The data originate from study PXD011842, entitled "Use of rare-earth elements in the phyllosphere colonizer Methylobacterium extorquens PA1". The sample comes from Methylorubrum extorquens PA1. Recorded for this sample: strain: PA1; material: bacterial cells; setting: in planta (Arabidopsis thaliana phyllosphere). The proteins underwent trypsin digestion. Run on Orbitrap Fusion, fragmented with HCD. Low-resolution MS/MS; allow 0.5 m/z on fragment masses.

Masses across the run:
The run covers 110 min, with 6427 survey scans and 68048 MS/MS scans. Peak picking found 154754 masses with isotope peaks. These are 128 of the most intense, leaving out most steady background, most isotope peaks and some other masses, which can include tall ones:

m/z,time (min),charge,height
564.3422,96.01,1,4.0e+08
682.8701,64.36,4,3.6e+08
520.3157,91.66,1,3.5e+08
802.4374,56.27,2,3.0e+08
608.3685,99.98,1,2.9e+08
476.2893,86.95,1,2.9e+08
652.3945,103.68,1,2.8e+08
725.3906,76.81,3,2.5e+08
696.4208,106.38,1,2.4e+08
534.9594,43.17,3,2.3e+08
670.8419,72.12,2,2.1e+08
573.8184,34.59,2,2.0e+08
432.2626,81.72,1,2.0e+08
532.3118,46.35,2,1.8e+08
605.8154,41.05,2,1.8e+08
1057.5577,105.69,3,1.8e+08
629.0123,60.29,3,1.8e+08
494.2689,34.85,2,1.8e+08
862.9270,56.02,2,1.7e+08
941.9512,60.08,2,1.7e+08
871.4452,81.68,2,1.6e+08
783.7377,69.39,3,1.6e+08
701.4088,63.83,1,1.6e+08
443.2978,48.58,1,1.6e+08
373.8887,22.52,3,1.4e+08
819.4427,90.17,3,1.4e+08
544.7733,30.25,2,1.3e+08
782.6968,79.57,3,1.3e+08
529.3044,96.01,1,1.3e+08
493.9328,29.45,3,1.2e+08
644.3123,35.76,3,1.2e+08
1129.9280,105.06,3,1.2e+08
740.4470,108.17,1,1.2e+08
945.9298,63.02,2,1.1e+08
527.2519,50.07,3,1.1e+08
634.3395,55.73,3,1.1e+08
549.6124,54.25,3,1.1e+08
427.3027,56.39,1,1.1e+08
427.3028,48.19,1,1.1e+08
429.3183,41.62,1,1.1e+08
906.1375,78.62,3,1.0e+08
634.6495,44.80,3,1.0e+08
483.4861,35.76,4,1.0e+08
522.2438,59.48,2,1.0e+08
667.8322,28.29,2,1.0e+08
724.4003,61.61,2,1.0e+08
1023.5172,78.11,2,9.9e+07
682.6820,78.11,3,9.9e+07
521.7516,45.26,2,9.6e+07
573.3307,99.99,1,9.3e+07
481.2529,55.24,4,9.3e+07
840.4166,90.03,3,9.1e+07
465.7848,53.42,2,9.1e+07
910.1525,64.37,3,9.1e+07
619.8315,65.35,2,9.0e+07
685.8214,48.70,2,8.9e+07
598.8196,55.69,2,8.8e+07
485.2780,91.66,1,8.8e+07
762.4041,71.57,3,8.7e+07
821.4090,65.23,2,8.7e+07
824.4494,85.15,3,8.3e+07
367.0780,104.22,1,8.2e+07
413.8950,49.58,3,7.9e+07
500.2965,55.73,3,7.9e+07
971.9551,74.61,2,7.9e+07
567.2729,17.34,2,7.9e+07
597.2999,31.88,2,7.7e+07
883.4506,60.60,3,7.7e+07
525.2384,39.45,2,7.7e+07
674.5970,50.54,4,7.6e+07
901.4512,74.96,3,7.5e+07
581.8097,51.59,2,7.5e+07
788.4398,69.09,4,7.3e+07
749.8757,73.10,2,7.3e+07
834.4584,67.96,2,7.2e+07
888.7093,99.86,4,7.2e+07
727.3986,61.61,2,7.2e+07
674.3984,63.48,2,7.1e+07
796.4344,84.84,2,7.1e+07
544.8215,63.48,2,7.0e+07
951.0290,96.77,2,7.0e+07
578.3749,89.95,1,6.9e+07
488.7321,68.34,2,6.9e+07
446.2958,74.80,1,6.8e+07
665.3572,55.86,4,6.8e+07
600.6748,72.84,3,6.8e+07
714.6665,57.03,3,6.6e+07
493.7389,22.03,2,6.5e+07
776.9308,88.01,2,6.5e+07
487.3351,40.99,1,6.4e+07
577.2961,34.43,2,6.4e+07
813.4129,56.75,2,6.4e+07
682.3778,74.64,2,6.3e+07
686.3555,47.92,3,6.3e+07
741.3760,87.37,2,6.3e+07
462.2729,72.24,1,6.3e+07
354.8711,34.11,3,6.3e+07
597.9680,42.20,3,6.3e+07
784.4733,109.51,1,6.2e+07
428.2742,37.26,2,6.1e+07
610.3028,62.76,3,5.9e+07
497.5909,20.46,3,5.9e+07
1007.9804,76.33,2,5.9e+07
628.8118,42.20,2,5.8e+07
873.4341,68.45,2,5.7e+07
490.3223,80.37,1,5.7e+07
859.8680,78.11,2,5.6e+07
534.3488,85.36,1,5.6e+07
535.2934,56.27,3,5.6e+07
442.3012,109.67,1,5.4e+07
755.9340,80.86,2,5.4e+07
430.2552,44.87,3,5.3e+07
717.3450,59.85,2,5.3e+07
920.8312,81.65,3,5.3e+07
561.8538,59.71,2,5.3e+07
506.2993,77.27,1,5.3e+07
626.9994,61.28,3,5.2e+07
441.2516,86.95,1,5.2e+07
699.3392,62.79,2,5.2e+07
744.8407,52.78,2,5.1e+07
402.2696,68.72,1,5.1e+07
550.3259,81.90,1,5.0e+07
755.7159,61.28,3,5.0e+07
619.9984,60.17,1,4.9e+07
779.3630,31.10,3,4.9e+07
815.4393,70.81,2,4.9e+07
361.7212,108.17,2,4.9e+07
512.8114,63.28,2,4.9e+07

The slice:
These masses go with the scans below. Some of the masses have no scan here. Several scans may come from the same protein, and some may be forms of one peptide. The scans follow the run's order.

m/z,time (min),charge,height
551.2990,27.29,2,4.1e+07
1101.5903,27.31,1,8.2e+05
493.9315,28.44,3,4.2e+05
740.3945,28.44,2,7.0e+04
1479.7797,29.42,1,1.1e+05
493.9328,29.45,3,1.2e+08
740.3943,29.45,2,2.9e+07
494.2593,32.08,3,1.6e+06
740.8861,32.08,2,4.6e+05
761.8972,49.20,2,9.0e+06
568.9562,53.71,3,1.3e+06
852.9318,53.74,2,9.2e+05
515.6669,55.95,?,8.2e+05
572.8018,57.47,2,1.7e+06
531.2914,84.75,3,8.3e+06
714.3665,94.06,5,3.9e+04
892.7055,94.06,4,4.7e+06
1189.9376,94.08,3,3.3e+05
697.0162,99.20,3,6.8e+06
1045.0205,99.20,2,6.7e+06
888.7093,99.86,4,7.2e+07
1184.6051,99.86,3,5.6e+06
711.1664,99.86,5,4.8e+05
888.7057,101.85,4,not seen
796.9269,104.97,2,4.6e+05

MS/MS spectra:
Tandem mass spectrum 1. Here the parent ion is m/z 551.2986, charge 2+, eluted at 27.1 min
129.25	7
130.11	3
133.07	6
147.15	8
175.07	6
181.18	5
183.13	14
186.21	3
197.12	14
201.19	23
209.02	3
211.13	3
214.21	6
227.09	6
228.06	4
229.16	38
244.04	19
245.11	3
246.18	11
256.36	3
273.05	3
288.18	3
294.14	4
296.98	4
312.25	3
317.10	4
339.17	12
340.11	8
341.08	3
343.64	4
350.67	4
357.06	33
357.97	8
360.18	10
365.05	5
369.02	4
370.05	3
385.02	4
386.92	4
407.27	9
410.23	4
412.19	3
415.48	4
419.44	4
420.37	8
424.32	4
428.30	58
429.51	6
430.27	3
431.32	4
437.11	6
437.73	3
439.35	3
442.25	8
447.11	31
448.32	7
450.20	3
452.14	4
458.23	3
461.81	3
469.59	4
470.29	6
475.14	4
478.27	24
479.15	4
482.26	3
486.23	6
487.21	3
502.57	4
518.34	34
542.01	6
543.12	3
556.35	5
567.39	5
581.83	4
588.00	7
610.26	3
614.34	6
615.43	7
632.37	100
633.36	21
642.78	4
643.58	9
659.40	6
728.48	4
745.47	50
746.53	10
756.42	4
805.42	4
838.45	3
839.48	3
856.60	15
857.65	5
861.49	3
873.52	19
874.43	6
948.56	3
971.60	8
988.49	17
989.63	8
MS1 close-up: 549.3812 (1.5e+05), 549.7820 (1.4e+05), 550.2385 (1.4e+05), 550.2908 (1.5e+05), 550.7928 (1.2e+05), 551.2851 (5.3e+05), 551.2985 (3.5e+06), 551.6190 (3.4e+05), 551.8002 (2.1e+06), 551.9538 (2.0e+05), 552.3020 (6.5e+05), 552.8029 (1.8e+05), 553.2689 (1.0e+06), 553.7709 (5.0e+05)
What each peak is: 147.15 (y1 +K) | 246.18 (y2 +V) | 360.18 (y3 +N) | 447.11 (y4 +S) | 518.34 (y5 +A) | 632.37 (y6 +N) | 745.47 (y7 +I) | 873.52 (y8 +Q) | 988.49 (y9 +D) | 229.16 (b2 +LD) | 357.06 (b3 +Q) | 470.29 (b4 +I) | 614.34 (y6-H2O) | 428.30 (y8-H2O^2) | 211.13 (b2-H2O) | 339.17 (b3-H2O) | 567.39 (b5-NH3) | 838.45 (b8-H2O) | 839.48 (b8-NH3) | 201.19 (a2) | 442.25 (a4) | 856.60 (b8 or y8-NH3) | 357.97 (b3 isotope) | 633.36 (y6 isotope) | 746.53 (y7 isotope) | 874.43 (y8 isotope) | 989.63 (y9 isotope)
Likeliest peptide: LDQINASNVK (confidence 0.99)

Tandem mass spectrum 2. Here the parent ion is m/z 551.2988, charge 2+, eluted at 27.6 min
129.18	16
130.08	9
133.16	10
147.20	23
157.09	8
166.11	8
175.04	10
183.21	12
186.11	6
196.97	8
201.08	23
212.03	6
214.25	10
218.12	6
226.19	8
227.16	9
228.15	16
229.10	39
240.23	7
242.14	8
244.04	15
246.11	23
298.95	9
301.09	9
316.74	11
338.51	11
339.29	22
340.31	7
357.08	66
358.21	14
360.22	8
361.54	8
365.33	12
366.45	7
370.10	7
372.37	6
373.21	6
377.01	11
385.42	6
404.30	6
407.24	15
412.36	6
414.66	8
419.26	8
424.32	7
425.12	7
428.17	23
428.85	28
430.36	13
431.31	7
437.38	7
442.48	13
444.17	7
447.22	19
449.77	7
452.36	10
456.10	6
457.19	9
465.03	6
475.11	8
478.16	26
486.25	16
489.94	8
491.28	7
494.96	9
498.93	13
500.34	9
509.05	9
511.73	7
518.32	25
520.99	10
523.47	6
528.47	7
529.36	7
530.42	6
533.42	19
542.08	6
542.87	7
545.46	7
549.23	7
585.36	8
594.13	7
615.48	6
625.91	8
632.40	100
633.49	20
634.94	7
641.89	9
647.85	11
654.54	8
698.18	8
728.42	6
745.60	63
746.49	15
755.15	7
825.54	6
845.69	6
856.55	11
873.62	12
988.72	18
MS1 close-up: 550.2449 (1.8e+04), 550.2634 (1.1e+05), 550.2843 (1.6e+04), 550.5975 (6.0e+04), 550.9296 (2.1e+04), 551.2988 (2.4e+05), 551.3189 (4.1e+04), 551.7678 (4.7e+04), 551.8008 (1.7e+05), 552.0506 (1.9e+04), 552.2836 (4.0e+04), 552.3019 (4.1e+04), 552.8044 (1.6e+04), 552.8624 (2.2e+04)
Same precursor as scan 1. The peaks in common include that scan's y2, y3, y4, y5, y6, y7, y8 and y9.
What each peak is: 147.20 (y1 +K) | 246.11 (y2 +V) | 360.22 (y3 +N) | 447.22 (y4 +S) | 518.32 (y5 +A) | 632.40 (y6 +N) | 316.74 (y6^2) | 745.60 (y7 +I) | 873.62 (y8 +Q) | 988.72 (y9 +D) | 494.96 (y9^2) | 229.10 (b2 +LD) | 357.08 (b3 +Q) | 129.18 (y1-H2O) | 228.15 (y2-H2O) | 500.34 (y5-H2O) | 728.42 (y7-NH3) | 339.29 (b3-H2O) | 452.36 (b4-H2O) | 201.08 (a2) | 856.55 (b8 or y8-NH3) | 358.21 (b3 isotope) | 633.49 (y6 isotope) | 746.49 (y7 isotope)
Likeliest peptide: LDQINASNVK (confidence 0.99)

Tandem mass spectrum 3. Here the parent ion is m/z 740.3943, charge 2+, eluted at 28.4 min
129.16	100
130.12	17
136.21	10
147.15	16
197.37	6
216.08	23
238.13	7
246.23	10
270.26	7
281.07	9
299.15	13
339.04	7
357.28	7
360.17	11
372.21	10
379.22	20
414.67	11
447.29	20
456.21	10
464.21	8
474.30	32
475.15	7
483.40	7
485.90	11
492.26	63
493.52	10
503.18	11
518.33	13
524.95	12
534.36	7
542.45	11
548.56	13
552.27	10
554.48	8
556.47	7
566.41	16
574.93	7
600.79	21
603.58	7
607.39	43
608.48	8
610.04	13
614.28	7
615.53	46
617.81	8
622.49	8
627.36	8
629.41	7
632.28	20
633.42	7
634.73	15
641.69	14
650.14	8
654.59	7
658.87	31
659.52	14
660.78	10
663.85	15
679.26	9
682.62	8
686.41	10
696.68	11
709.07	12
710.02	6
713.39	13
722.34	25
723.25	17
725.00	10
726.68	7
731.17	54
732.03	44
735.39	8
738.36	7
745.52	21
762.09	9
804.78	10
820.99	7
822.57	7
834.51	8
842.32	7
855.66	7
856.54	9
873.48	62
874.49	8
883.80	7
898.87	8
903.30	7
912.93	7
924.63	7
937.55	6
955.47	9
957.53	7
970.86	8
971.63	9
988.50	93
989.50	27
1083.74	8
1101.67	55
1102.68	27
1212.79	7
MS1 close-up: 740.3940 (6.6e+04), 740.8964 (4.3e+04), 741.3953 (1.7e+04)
Against scan 2, this peptide measures about 378.19 Da heavier. Shared peaks include that scan's y2, y3, y4, y5, y6, y7, y8 and y9. Moved by the same mass: that scan's b2 to 607.39 (b5 here), b3 to 735.39 (b6 here).
What each peak is: 147.15 (y1 +K) | 246.23 (y2 +V) | 360.17 (y3 +N) | 447.29 (y4 +S) | 518.33 (y5 +A) | 632.28 (y6 +N) | 745.52 (y7 +I) | 873.48 (y8 +Q) | 988.50 (y9 +D) | 1101.67 (y10 +L) | 615.53 (y11^2 +K) | 658.87 (y12^2 +S) | 379.22 (b3 +YSK) | 492.26 (b4 +L) | 607.39 (b5 +D) | 735.39 (b6 +Q) | 129.16 (y1-H2O) | 614.28 (y6-H2O) | 474.30 (b4-H2O) | 731.17 (precursor-H2O^2) | 475.15 (b4-H2O isotope) | 608.48 (b5 isotope) | 633.42 (y6 isotope) | 874.49 (y8 isotope) | 989.50 (y9 isotope) | 1102.68 (y10 isotope)
Likeliest peptide: YSKLDQINASNVK (confidence 0.99)

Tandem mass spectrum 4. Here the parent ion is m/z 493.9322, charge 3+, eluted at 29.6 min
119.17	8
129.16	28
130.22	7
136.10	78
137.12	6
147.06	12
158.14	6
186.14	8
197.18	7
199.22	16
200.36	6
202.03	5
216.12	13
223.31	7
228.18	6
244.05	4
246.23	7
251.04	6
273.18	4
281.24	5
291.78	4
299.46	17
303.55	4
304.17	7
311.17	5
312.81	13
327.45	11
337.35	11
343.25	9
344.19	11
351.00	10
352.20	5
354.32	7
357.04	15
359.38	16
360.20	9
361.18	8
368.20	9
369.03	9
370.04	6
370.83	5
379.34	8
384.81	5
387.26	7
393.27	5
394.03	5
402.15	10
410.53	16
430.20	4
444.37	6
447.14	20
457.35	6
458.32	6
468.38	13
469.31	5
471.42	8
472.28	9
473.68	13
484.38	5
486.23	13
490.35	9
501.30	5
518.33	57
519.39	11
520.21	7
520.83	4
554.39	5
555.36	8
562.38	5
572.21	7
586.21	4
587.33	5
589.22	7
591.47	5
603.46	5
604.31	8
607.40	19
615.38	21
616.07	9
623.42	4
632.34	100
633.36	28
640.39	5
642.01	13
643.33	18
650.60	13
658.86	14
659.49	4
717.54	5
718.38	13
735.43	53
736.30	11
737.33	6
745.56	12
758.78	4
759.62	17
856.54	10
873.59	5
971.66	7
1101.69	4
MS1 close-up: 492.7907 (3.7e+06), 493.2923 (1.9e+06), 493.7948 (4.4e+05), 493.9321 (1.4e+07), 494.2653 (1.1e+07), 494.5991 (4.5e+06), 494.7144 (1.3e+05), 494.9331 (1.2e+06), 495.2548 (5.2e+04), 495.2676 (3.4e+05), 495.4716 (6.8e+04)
Same neutral mass as scan 3, at another charge. Recurring here: scan 3's b6, y1, y2, y5, y6, y7, y8 and y10.
What each peak is: 147.06 (y1 +K) | 246.23 (y2 +V) | 518.33 (y5 +ASN) | 632.34 (y6 +N) | 745.56 (y7 +I) | 873.59 (y8 +Q) | 1101.69 (y10 +LD) | 251.04 (b2 +YS) | 379.34 (b3 +K) | 607.40 (b5 +LD) | 304.17 (b5^2) | 735.43 (b6 +Q) | 368.20 (b6^2) | 129.16 (y1-H2O) | 228.18 (y2-H2O) | 343.25 (y3-NH3) | 501.30 (y5-NH3) | 718.38 (b6-NH3) | 359.38 (b6-H2O^2) | 615.38 (y11^2 or y6-NH3) | 136.10 (Y immonium) | 519.39 (y5 isotope) | 633.36 (y6 isotope) | 736.30 (b6 isotope)
Likeliest peptide: YSKLDQINASNVK (confidence 0.99)

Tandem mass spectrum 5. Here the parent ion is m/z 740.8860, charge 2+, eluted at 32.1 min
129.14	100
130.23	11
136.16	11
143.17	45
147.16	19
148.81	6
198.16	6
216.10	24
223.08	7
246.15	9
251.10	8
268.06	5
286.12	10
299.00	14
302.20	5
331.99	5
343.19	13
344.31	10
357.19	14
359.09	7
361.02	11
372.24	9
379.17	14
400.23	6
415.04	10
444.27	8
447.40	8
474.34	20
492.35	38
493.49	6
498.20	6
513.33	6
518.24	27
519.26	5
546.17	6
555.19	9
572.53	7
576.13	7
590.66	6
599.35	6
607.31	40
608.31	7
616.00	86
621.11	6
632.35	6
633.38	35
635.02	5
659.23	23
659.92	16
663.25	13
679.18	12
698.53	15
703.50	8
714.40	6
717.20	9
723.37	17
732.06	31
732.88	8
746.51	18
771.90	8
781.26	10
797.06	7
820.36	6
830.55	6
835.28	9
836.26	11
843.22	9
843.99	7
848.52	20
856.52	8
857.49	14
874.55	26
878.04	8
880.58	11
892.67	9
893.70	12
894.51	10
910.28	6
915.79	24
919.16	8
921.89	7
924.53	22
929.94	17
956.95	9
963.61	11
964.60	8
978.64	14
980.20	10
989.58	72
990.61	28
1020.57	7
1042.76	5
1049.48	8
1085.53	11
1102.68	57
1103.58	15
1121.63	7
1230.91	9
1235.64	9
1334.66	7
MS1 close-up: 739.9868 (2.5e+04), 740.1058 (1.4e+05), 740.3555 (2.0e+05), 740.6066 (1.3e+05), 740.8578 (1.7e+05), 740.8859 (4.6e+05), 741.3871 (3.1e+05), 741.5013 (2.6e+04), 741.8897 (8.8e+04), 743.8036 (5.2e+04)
Compared with scan 4, the neutral mass is about 0.98 Da heavier. Recurring here: that scan's b2, b3, b5, y1, y2 and y5.
What each peak is: 147.16 (y1 +K) | 246.15 (y2 +V) | 447.40 (y4 +SN) | 518.24 (y5 +A) | 633.38 (y6 +N[+0.9840]) | 746.51 (y7 +I) | 874.55 (y8 +Q) | 989.58 (y9 +D) | 1102.68 (y10 +L) | 616.00 (y11^2 +K) | 251.10 (b2 +YS) | 379.17 (b3 +K) | 492.35 (b4 +L) | 607.31 (b5 +D) | 848.52 (b7 +QI) | 963.61 (b8 +N[+0.9840]) | 1121.63 (b10 +AS) | 1235.64 (b11 +N) | 1334.66 (b12 +V) | 129.14 (y1-H2O) | 856.52 (y8-H2O) | 857.49 (y8-NH3) | 474.34 (b4-H2O) | 830.55 (b7-H2O) | 223.08 (a2) | 732.06 (precursor-H2O^2) | 493.49 (b4 isotope) | 519.26 (y5 isotope) | 608.31 (b5 isotope) | 964.60 (b8 isotope) | 990.61 (y9 isotope)
Likeliest peptide: YSKLDQIN[+0.9840]ASNVK (confidence 0.98)

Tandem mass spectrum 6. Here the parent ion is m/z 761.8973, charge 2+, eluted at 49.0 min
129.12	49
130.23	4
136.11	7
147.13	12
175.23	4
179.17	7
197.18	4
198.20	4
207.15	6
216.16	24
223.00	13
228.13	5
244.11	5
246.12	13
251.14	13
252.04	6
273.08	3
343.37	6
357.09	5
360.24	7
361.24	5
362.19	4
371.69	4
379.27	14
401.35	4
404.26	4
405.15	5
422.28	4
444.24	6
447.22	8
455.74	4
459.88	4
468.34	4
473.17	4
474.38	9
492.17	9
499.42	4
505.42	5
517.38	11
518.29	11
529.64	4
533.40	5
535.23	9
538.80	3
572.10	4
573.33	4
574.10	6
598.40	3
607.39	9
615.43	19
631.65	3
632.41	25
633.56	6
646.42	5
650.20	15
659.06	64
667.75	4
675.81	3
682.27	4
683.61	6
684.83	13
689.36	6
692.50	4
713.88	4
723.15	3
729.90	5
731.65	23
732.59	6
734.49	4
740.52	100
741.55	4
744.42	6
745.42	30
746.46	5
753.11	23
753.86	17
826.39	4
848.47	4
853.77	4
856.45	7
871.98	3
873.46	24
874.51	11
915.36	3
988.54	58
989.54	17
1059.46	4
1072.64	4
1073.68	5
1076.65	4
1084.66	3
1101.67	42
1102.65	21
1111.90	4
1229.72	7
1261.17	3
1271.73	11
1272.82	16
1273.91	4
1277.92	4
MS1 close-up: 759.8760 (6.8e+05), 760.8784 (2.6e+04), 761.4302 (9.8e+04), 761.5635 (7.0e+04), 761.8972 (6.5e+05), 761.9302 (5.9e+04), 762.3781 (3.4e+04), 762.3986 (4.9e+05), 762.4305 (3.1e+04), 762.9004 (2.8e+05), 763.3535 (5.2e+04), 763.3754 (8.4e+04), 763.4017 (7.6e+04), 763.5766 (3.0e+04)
Compared with scan 4, the neutral mass is about 43.01 Da heavier. Recurring here: that scan's y1, y2, y7, y8 and y10. Moved by the same mass: scan 4's b3 to 422.28, b5 to 650.20.
What each peak is: 147.13 (y1 +K) | 246.12 (y2 +V) | 360.24 (y3 +N) | 447.22 (y4 +S) | 745.42 (y7 +INA) | 873.46 (y8 +Q) | 988.54 (y9 +D) | 1101.67 (y10 +L) | 1229.72 (y11 +K) | 615.43 (y11^2) | 659.06 (y12^2 +S) | 207.15 (b1 +[+43.0058]-Y) | 422.28 (b3 +SK) | 535.23 (b4 +L) | 650.20 (b5 +D) | 1076.65 (b9) | 129.12 (y1-H2O) | 856.45 (y8-NH3) | 1084.66 (y10-NH3) | 404.26 (b3-H2O) | 405.15 (b3-NH3) | 517.38 (b4-H2O) | 1059.46 (b9-NH3) | 179.17 (a1) | 518.29 (y5 or b4-NH3) | 632.41 (y6 or b5-H2O) | 753.11 (precursor-H2O^2) | 136.11 (Y immonium) | 746.46 (y7 isotope) | 874.51 (y8 isotope) | 989.54 (y9 isotope) | 1102.65 (y10 isotope)
Likeliest peptide: [+43.0058]-YSKLDQINASNVK (confidence 0.85)

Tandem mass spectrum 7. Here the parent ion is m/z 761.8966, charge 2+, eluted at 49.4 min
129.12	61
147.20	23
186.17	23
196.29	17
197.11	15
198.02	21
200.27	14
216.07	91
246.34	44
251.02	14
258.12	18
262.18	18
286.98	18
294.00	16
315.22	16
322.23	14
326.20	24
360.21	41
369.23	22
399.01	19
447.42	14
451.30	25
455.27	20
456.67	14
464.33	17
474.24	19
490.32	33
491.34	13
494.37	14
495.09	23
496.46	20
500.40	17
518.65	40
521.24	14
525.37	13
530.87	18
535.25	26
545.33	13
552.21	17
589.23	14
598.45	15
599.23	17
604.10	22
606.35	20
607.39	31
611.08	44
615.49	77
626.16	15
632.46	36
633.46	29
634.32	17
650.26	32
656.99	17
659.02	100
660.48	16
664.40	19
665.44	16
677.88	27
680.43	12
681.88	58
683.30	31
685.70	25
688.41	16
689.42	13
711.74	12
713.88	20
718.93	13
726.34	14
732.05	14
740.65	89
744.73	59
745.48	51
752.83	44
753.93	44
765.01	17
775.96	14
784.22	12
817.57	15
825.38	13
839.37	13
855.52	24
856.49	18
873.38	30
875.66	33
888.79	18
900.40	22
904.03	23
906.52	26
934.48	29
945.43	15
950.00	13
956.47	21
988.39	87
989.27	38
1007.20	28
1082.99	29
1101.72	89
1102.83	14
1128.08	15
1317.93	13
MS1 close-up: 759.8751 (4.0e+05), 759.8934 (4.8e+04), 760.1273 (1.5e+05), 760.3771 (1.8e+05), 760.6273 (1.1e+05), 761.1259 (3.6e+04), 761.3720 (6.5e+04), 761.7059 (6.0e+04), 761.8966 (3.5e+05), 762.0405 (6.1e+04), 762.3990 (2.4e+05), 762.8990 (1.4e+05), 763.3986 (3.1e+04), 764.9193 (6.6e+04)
Same precursor as scan 6 and at about the same time. The peaks in common include scan 6's y2, y3, y4, y7, y9, y10, y11^2 and y12^2.
What each peak is: 147.20 (y1 +K) | 246.34 (y2 +V) | 360.21 (y3 +N) | 447.42 (y4 +S) | 632.46 (y6 +NA) | 745.48 (y7 +I) | 988.39 (y9 +DQ) | 1101.72 (y10 +L) | 615.49 (y11^2 +K) | 659.02 (y12^2 +S) | 294.00 (b2 +[+43.0058]-YS) | 535.25 (b4 +KL) | 650.26 (b5 +D) | 129.12 (y1-H2O) | 855.52 (y8-H2O) | 873.38 (y8 or b7-H2O) | 752.83 (precursor-H2O^2) | 989.27 (y9 isotope) | 1102.83 (y10 isotope)
Likeliest peptide: [+43.0058]-YSKLDQINASNVK (confidence 0.70) or YSK[+43.0058]LDQINASNVK (confidence 0.10)

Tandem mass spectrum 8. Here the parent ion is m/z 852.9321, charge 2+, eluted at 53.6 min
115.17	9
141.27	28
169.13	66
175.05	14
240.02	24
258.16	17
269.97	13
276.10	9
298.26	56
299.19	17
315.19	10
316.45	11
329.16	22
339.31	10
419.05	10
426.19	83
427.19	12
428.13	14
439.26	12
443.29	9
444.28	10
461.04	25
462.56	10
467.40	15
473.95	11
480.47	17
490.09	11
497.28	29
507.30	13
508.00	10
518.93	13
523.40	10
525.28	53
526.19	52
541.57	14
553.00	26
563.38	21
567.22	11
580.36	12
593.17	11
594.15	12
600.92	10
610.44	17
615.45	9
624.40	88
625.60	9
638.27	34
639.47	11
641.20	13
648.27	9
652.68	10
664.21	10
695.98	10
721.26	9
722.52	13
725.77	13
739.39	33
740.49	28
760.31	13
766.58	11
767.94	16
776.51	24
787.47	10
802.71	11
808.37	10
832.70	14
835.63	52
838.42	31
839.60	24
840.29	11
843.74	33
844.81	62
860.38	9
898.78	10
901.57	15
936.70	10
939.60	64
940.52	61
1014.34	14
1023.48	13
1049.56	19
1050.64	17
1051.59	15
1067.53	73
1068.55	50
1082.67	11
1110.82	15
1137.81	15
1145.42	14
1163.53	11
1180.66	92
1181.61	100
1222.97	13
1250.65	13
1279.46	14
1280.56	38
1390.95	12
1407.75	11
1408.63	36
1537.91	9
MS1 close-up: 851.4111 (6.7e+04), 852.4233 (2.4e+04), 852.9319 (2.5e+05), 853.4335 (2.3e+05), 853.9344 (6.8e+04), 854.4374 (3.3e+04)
What each peak is: 175.05 (y1 +R) | 276.10 (y2 +T) | 624.40 (y5 +YAN) | 739.39 (y6 +D) | 838.42 (y7 +V) | 939.60 (y8 +T) | 1067.53 (y9 +Q) | 1180.66 (y10 +L) | 1407.75 (y12 +QV) | 169.13 (b2 +PA) | 298.26 (b3 +E) | 426.19 (b4 +Q) | 525.28 (b5 +V) | 638.27 (b6 +L) | 258.16 (y2-H2O) | 443.29 (y4-H2O) | 444.28 (y4-NH3) | 1049.56 (y9-H2O) | 507.30 (b5-H2O) | 497.28 (a5) | 610.44 (a6) | 843.74 (precursor-H2O^2) | 844.81 (precursor-NH3^2) | 427.19 (b4 isotope) | 1068.55 (y9 isotope)
Likeliest peptide: PAEQVLQTVDYANTR (confidence 0.99)

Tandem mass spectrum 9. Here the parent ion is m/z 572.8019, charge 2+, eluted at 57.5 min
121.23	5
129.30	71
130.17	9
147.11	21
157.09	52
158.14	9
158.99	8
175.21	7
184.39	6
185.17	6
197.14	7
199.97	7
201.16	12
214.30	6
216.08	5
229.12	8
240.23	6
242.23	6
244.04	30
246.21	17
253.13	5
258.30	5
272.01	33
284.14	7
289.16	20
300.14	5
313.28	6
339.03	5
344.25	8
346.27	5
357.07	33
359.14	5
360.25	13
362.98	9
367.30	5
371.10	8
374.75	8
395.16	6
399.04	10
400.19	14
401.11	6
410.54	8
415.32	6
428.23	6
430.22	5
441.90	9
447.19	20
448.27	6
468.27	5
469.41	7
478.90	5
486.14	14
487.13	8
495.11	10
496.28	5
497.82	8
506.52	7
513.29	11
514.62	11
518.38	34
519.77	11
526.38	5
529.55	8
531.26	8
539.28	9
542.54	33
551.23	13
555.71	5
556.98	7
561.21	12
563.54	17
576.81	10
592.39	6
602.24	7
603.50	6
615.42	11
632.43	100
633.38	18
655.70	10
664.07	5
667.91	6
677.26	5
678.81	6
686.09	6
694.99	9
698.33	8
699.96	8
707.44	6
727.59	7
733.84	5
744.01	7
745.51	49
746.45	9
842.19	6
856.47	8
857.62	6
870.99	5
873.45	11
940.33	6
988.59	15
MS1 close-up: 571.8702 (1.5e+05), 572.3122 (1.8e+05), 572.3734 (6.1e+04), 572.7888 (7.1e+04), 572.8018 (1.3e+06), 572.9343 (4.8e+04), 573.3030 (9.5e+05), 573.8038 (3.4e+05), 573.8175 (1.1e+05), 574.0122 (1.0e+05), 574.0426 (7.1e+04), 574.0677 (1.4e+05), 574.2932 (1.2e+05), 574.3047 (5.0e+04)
Compared with scan 2, this peptide measures about 43.01 Da heavier. Recurring here: that scan's y2, y3, y4, y5, y6, y7, y8 and y9. Moved by the same mass: scan 2's b2 to 272.01, b3 to 400.19.
What each peak is: 147.11 (y1 +K) | 246.21 (y2 +V) | 360.25 (y3 +N) | 447.19 (y4 +S) | 518.38 (y5 +A) | 632.43 (y6 +N) | 745.51 (y7 +I) | 873.45 (y8 +Q) | 988.59 (y9 +D) | 157.09 (b1 +[+43.0058]-L) | 272.01 (b2 +D) | 400.19 (b3 +Q) | 513.29 (b4 +I) | 698.33 (b6 +NA) | 430.22 (y4-NH3) | 856.47 (y8-NH3) | 129.30 (a1 or y1-H2O) | 448.27 (y4 isotope) | 633.38 (y6 isotope) | 746.45 (y7 isotope)
Likeliest peptide: [+43.0058]-LDQINASNVK (confidence 0.90)

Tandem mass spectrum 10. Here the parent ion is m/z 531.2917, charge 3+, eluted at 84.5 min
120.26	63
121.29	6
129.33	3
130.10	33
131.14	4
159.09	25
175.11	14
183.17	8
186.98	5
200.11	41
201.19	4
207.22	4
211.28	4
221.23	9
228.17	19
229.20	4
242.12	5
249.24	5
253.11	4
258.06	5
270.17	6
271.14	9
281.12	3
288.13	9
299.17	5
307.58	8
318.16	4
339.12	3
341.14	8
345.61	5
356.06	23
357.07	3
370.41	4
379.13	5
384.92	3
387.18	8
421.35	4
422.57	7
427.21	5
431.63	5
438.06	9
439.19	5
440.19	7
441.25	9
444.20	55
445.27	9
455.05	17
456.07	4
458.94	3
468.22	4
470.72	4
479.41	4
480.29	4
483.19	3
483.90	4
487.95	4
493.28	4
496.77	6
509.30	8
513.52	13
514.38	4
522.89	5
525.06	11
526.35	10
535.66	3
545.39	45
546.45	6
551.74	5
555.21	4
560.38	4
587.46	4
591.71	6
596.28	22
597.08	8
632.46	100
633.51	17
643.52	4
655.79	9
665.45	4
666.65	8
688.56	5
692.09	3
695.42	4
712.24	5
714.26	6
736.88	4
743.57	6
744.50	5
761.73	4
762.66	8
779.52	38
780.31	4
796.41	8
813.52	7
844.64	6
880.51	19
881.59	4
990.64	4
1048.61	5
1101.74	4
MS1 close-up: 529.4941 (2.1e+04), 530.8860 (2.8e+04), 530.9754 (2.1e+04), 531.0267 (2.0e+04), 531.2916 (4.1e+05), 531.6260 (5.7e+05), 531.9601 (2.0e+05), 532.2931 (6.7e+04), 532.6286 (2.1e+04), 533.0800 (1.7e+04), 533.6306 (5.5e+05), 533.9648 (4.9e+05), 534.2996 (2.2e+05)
What each peak is: 175.11 (y1 +R) | 288.13 (y2 +L) | 387.18 (y3 +V) | 444.20 (y4 +G) | 545.39 (y5 +T) | 632.46 (y6 +S) | 779.52 (y7 +F) | 880.51 (y8 +T) | 228.17 (b2 +NL) | 356.06 (b3 +Q) | 455.05 (b4 +V) | 526.35 (b5 +A) | 813.52 (b7 +WT) | 271.14 (y2-NH3) | 509.30 (b5-NH3) | 200.11 (a2) | 120.26 (F immonium) | 159.09 (W immonium) | 357.07 (b3 isotope) | 445.27 (y4 isotope) | 456.07 (b4 isotope) | 546.45 (y5 isotope) | 633.51 (y6 isotope) | 881.59 (y8 isotope)
Likeliest peptide: NLQVAWTFSTGVLR (confidence 0.99)

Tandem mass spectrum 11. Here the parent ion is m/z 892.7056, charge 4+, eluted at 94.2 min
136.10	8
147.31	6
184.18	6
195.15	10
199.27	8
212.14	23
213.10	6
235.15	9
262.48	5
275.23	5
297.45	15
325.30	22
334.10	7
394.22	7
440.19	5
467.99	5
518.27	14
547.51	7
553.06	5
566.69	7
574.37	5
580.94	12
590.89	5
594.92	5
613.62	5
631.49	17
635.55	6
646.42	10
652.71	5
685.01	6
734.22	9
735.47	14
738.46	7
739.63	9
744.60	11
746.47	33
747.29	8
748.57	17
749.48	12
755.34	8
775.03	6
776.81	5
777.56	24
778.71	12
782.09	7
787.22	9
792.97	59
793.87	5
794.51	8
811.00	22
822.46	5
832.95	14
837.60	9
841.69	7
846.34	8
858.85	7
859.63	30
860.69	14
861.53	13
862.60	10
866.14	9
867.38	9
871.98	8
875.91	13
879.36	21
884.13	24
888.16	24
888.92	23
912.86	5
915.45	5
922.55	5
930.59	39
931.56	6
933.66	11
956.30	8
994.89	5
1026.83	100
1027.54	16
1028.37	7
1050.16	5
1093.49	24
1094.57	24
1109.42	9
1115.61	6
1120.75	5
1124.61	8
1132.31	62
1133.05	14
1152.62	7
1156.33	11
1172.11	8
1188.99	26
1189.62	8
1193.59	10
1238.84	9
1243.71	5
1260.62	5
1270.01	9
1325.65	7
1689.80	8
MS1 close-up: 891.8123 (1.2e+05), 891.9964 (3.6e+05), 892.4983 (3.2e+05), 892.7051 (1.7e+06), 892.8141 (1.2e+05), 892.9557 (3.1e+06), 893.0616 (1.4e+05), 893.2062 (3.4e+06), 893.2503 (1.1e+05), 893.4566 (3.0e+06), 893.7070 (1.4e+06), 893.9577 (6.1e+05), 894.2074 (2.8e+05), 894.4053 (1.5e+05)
What each peak is: 147.31 (y1 +K) | 275.23 (y3 +GA) | 518.27 (y5 +DQ) | 631.49 (y6 +L) | 746.47 (y7 +D) | 859.63 (y8 +L) | 930.59 (y9 +A) | 1093.49 (y10 +Y) | 879.36 (y23^3) | 195.15 (b2 +GH) | 777.56 (b8) | 933.66 (b10 +VG) | 580.94 (b12^2 +NI) | 1026.83 (b19^2) | 1132.31 (b21^2 +PN) | 755.34 (b21^3) | 1188.99 (b22^2 +I) | 792.97 (b22^3) | 922.55 (y17-H2O^2) | 136.10 (Y immonium) | 747.29 (y7 isotope) | 778.71 (b8 isotope) | 860.69 (y8 isotope)
Likeliest peptide: GHEGSPLVVGNIM[+15.9949]YVHTPFPNIVYALDLDQGAK (confidence 0.98)

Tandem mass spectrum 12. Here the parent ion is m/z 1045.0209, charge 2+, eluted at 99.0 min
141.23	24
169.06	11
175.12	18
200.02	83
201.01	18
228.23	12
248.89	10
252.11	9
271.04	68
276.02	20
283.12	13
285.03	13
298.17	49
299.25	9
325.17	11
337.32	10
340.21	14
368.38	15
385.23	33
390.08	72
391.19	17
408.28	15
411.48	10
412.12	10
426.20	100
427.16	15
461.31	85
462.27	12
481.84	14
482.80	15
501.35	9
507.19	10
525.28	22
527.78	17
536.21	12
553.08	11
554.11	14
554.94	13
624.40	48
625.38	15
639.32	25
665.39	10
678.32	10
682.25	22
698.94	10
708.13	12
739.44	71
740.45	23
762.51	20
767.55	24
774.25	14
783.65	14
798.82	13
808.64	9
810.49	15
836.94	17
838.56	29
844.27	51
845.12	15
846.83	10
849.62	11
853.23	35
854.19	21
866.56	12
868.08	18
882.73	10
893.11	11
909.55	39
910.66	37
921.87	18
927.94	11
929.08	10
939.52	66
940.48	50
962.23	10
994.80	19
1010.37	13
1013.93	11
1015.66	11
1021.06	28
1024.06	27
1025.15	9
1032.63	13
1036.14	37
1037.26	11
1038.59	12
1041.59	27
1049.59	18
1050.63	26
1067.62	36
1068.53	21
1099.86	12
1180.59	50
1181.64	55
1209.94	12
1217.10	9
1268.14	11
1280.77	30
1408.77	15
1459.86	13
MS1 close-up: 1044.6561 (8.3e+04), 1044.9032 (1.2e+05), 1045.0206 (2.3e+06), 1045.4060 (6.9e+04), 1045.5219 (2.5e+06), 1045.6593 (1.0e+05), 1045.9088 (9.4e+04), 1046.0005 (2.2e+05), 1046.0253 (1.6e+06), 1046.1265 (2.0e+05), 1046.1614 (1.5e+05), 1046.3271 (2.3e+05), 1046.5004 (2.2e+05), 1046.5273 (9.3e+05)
Against scan 8, the neutral mass is about 384.18 Da heavier. Recurring here: scan 8's y1, y5, y6, y7, y8, y9 and y10. Moved by the same mass: that scan's b3 to 682.25 (b7 here), b4 to 810.49 (b8 here), b5 to 909.55 (b9 here).
What each peak is: 175.12 (y1 +R) | 390.08 (y3 +NT) | 461.31 (y4 +A) | 624.40 (y5 +Y) | 739.44 (y6 +D) | 838.56 (y7 +V) | 939.52 (y8 +T) | 1067.62 (y9 +Q) | 1180.59 (y10 +L) | 853.23 (y15^2) | 200.02 (b2 +[+43.0058]-GV) | 385.23 (b4 +AN) | 682.25 (b7 +PAE) | 810.49 (b8 +Q) | 909.55 (b9 +V) | 1049.59 (y9-H2O) | 536.21 (b6-NH3) | 665.39 (b7-NH3) | 525.28 (a6 or y9-H2O^2) | 1036.14 (precursor-H2O^2) | 391.19 (y3 isotope) | 462.27 (y4 isotope) | 625.38 (y5 isotope) | 740.45 (y6 isotope) | 940.48 (y8 isotope) | 1068.53 (y9 isotope)
Likeliest peptide: [+43.0058]-GVANPAEQVLQTVDYANTR (confidence 0.85)

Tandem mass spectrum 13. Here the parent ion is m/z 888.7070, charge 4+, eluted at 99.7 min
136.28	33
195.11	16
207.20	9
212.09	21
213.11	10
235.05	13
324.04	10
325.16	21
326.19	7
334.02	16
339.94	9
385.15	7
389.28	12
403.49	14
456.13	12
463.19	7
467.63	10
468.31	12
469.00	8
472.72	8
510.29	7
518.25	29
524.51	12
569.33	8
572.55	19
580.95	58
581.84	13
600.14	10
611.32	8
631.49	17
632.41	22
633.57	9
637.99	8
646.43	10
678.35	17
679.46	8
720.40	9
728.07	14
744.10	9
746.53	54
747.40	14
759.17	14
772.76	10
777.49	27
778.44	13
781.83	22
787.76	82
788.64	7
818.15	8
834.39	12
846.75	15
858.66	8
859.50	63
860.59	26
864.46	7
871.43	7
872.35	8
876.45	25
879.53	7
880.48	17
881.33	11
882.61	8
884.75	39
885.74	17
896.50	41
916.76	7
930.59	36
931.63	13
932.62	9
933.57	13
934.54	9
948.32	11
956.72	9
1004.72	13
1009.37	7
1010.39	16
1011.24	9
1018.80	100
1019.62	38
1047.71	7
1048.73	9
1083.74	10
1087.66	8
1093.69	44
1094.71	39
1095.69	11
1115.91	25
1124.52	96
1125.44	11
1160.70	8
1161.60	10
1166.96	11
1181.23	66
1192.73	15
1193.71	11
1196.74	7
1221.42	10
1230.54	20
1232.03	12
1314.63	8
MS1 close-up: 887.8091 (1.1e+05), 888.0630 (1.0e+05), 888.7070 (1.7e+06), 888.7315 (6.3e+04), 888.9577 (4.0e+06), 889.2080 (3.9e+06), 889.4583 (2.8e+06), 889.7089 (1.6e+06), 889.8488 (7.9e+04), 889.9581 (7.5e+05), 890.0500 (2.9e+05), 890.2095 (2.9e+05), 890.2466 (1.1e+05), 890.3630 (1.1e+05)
Compared with scan 11, this peptide measures about 15.99 Da lighter. The peaks in common include that scan's b10, b12^2, y5, y6, y7, y8, y9 and y10. Shifted by that mass, divided by the ion's charge: scan 11's b19^2 to 1018.80, b21^2 to 1124.52, b22^3 to 787.76.
What each peak is: 403.49 (y4) | 518.25 (y5 +D) | 631.49 (y6 +L) | 746.53 (y7 +D) | 859.50 (y8 +L) | 930.59 (y9 +A) | 1093.69 (y10 +Y) | 1192.73 (y11 +V) | 759.17 (y14^2 +PNI) | 1196.74 (y21^2) | 195.11 (b2 +GH) | 324.04 (b3 +E) | 468.31 (b5 +GS) | 678.35 (b7 +PL) | 339.94 (b7^2) | 777.49 (b8 +V) | 389.28 (b8^2) | 876.45 (b9 +V) | 933.57 (b10 +G) | 467.63 (b10^2) | 1047.71 (b11 +N) | 524.51 (b11^2) | 1160.70 (b12 +I) | 580.95 (b12^2) | 646.43 (b13^2 +M) | 728.07 (b14^2 +Y) | 896.50 (b17^2 +VHT) | 1018.80 (b19^2 +PF) | 1124.52 (b21^2 +PN) | 787.76 (b22^3 +I) | 1230.54 (b23^2 +V) | 1221.42 (b23-H2O^2) | 136.28 (Y immonium) | 679.46 (b7 isotope) | 747.40 (y7 isotope) | 778.44 (b8 isotope) | 860.59 (y8 isotope) | 934.54 (b10 isotope) | 1193.71 (y11 isotope)
Likeliest peptide: GHEGSPLVVGNIMYVHTPFPNIVYALDLDQGAK (confidence 0.99)

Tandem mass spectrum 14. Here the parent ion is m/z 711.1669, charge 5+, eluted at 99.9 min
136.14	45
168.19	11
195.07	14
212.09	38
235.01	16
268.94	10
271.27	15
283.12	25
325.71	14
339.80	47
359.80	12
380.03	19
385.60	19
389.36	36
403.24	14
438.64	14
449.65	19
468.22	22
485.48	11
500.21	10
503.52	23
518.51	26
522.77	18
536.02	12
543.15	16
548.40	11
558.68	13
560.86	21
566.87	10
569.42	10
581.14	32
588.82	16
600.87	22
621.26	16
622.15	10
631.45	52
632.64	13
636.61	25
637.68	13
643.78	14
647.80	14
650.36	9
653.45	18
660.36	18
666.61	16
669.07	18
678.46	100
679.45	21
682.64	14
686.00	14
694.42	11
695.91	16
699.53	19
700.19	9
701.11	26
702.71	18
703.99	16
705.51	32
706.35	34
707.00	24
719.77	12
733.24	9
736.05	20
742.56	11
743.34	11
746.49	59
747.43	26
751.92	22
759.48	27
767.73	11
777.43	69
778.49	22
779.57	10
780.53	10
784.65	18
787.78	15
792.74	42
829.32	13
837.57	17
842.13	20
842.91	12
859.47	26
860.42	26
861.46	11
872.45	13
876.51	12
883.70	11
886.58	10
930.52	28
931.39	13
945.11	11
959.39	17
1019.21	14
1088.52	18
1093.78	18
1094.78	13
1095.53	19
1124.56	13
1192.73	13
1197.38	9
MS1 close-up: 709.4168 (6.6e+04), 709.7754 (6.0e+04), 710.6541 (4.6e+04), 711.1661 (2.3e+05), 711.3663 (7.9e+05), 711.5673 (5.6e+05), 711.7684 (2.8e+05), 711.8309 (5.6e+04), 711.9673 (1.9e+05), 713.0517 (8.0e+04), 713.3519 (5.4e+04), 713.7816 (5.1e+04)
Same neutral mass as scan 13, in a different charge state and at about the same time. Recurring here: scan 13's y4, y5, y6, y7, y8, y9, y10 and y11.
What each peak is: 403.24 (y4) | 518.51 (y5 +D) | 631.45 (y6 +L) | 746.49 (y7 +D) | 859.47 (y8 +L) | 930.52 (y9 +A) | 1093.78 (y10 +Y) | 1192.73 (y11 +V) | 195.07 (b2 +GH) | 468.22 (b5 +EGS) | 678.46 (b7 +PL) | 339.80 (b7^2) | 777.43 (b8 +V) | 389.36 (b8^2) | 876.51 (b9 +V) | 581.14 (b12^2 +GNI) | 945.11 (b18^2) | 660.36 (b7-H2O) | 136.14 (Y immonium) | 632.64 (y6 isotope) | 679.45 (b7 isotope) | 747.43 (y7 isotope) | 778.49 (b8 isotope) | 931.39 (y9 isotope) | 1094.78 (y10 isotope)
Likeliest peptide: GHEGSPLVVGNIMYVHTPFPNIVYALDLDQGAK (confidence 0.99)

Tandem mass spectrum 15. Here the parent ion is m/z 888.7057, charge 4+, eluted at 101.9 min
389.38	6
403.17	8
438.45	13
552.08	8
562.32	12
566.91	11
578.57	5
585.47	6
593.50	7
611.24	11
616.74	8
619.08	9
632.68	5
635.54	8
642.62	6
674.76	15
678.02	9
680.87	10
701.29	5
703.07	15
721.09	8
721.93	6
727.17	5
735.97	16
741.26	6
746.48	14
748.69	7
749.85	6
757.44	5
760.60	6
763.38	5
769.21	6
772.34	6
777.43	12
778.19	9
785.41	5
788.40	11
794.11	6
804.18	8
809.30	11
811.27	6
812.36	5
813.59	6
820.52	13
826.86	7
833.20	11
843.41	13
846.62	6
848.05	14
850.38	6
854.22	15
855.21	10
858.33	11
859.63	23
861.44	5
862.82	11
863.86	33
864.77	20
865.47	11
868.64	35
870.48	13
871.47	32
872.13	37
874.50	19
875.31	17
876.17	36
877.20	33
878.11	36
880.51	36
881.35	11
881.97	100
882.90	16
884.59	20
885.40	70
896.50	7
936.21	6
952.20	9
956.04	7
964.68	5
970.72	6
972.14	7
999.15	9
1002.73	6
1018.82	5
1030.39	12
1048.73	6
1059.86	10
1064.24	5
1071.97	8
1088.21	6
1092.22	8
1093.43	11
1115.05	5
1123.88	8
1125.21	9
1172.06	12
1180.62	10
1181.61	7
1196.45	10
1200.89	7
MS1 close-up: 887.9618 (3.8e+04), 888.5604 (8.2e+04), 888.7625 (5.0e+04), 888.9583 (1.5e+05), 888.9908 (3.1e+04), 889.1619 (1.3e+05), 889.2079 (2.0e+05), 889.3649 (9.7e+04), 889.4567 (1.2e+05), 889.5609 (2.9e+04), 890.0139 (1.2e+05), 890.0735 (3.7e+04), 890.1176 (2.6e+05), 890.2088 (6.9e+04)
Same neutral mass as scan 14, at another charge, but 2 min later. Shared peaks include scan 14's b8, y4, y7 and y8.
What each peak is: 403.17 (y4) | 746.48 (y7 +DLD) | 859.63 (y8 +L) | 777.43 (b8) | 896.50 (b17^2) | 1018.82 (b19^2 +PF) | 1180.62 (b22^2 +PNI) | 1093.43 (y10 or b30^3) | 884.59 (precursor-H2O^4)
Likeliest peptide: GHEGSPLVVGNIMYVHTPFPNIVYALDLDQGAK (confidence 0.90)

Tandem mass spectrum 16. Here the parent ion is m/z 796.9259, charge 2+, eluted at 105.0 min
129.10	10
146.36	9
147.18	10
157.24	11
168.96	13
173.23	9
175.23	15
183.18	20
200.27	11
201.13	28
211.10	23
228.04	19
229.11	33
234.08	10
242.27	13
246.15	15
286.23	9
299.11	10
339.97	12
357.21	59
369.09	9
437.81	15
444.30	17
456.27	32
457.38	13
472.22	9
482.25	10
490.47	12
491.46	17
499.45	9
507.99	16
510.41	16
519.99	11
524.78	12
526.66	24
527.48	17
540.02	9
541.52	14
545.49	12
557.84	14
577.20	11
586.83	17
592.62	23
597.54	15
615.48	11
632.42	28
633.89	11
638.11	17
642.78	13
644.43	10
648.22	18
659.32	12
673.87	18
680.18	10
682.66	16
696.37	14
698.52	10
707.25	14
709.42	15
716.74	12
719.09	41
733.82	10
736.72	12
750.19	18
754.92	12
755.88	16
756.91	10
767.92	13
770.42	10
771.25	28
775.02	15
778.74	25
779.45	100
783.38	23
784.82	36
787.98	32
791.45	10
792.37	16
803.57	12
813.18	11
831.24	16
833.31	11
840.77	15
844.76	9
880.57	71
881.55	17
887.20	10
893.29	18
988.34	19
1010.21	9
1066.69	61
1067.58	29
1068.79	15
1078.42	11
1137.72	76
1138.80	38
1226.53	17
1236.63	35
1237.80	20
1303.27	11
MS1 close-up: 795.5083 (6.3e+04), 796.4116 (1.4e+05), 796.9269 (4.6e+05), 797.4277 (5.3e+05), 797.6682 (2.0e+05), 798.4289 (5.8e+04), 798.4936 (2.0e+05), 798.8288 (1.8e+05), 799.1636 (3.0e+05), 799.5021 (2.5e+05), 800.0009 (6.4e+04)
Against scan 10, the neutral mass is about 0.98 Da heavier. Recurring here: scan 10's y1, y4, y5, y6, y7 and y8.
What each peak is: 175.23 (y1 +R) | 444.30 (y4 +GVL) | 545.49 (y5 +T) | 632.42 (y6 +S) | 779.45 (y7 +F) | 880.57 (y8 +T) | 1066.69 (y9 +W) | 1137.72 (y10 +A) | 1236.63 (y11 +V) | 229.11 (b2 +N[+0.9840]L) | 357.21 (b3 +Q) | 456.27 (b4 +V) | 211.10 (b2-H2O) | 696.37 (b6-NH3) | 201.13 (a2) | 787.98 (precursor-H2O^2) | 457.38 (b4 isotope) | 881.55 (y8 isotope) | 1067.58 (y9 isotope) | 1138.80 (y10 isotope) | 1237.80 (y11 isotope)
Likeliest peptide: N[+0.9840]LQVAWTFSTGVLR (confidence 0.70) or NLQ[+0.9840]VAWTFSTGVLR (confidence 0.25)

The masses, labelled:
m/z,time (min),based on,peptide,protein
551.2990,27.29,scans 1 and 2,LDQINASNVK,Putative PQQ-linked dehydrogenase (A0A2N9ATZ4)
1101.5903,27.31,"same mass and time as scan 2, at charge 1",LDQINASNVK,Putative PQQ-linked dehydrogenase (A0A2N9ATZ4)
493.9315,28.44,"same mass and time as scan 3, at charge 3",YSKLDQINASNVK,Putative PQQ-linked dehydrogenase (A0A2N9ATZ4)
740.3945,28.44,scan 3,YSKLDQINASNVK,Putative PQQ-linked dehydrogenase (A0A2N9ATZ4)
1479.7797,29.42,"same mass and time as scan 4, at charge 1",YSKLDQINASNVK,Putative PQQ-linked dehydrogenase (A0A2N9ATZ4)
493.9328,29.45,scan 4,YSKLDQINASNVK,Putative PQQ-linked dehydrogenase (A0A2N9ATZ4)
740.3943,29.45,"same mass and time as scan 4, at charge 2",YSKLDQINASNVK,Putative PQQ-linked dehydrogenase (A0A2N9ATZ4)
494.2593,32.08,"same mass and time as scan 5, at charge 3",YSKLDQIN[+0.9840]ASNVK,Putative PQQ-linked dehydrogenase (A0A2N9ATZ4)
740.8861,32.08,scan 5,YSKLDQIN[+0.9840]ASNVK,Putative PQQ-linked dehydrogenase (A0A2N9ATZ4)
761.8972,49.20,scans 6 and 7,[+43.0058]-YSKLDQINASNVK,Putative PQQ-linked dehydrogenase (A0A2N9ATZ4)
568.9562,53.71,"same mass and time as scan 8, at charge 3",PAEQVLQTVDYANTR,Putative PQQ-linked dehydrogenase (A0A2N9ATZ4)
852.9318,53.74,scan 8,PAEQVLQTVDYANTR,Putative PQQ-linked dehydrogenase (A0A2N9ATZ4)
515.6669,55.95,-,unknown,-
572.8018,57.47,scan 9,[+43.0058]-LDQINASNVK,Putative PQQ-linked dehydrogenase (A0A2N9ATZ4)
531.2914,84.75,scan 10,NLQVAWTFSTGVLR,Putative PQQ-linked dehydrogenase (A0A2N9ATZ4)
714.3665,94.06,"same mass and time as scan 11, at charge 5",GHEGSPLVVGNIM[+15.9949]YVHTPFPNIVYALDLDQGAK,Putative PQQ-linked dehydrogenase (A0A2N9ATZ4)
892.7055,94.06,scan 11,GHEGSPLVVGNIM[+15.9949]YVHTPFPNIVYALDLDQGAK,Putative PQQ-linked dehydrogenase (A0A2N9ATZ4)
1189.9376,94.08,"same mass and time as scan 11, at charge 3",GHEGSPLVVGNIM[+15.9949]YVHTPFPNIVYALDLDQGAK,Putative PQQ-linked dehydrogenase (A0A2N9ATZ4)
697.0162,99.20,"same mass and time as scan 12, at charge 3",[+43.0058]-GVANPAEQVLQTVDYANTR,Putative PQQ-linked dehydrogenase (A0A2N9ATZ4)
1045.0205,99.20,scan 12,[+43.0058]-GVANPAEQVLQTVDYANTR,Putative PQQ-linked dehydrogenase (A0A2N9ATZ4)
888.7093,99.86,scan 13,GHEGSPLVVGNIMYVHTPFPNIVYALDLDQGAK,Putative PQQ-linked dehydrogenase (A0A2N9ATZ4)
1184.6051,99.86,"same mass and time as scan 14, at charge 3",GHEGSPLVVGNIMYVHTPFPNIVYALDLDQGAK,Putative PQQ-linked dehydrogenase (A0A2N9ATZ4)
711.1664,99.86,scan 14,GHEGSPLVVGNIMYVHTPFPNIVYALDLDQGAK,Putative PQQ-linked dehydrogenase (A0A2N9ATZ4)
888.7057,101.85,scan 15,GHEGSPLVVGNIMYVHTPFPNIVYALDLDQGAK,Putative PQQ-linked dehydrogenase (A0A2N9ATZ4)
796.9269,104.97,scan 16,N[+0.9840]LQVAWTFSTGVLR (site uncertain),Putative PQQ-linked dehydrogenase (A0A2N9ATZ4)

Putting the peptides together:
- Scans 1, 2, 3, 4, 5, 6, 8, 9, 10, 11, 12, 13, 14, 15 and 16: 6 peptides of Putative PQQ-linked dehydrogenase (TK0001_4166, A0A2N9ATZ4, Methylorubrum extorquens). These scans cover residues 33-111 of its 606 residues. Scan 7 may belong here too.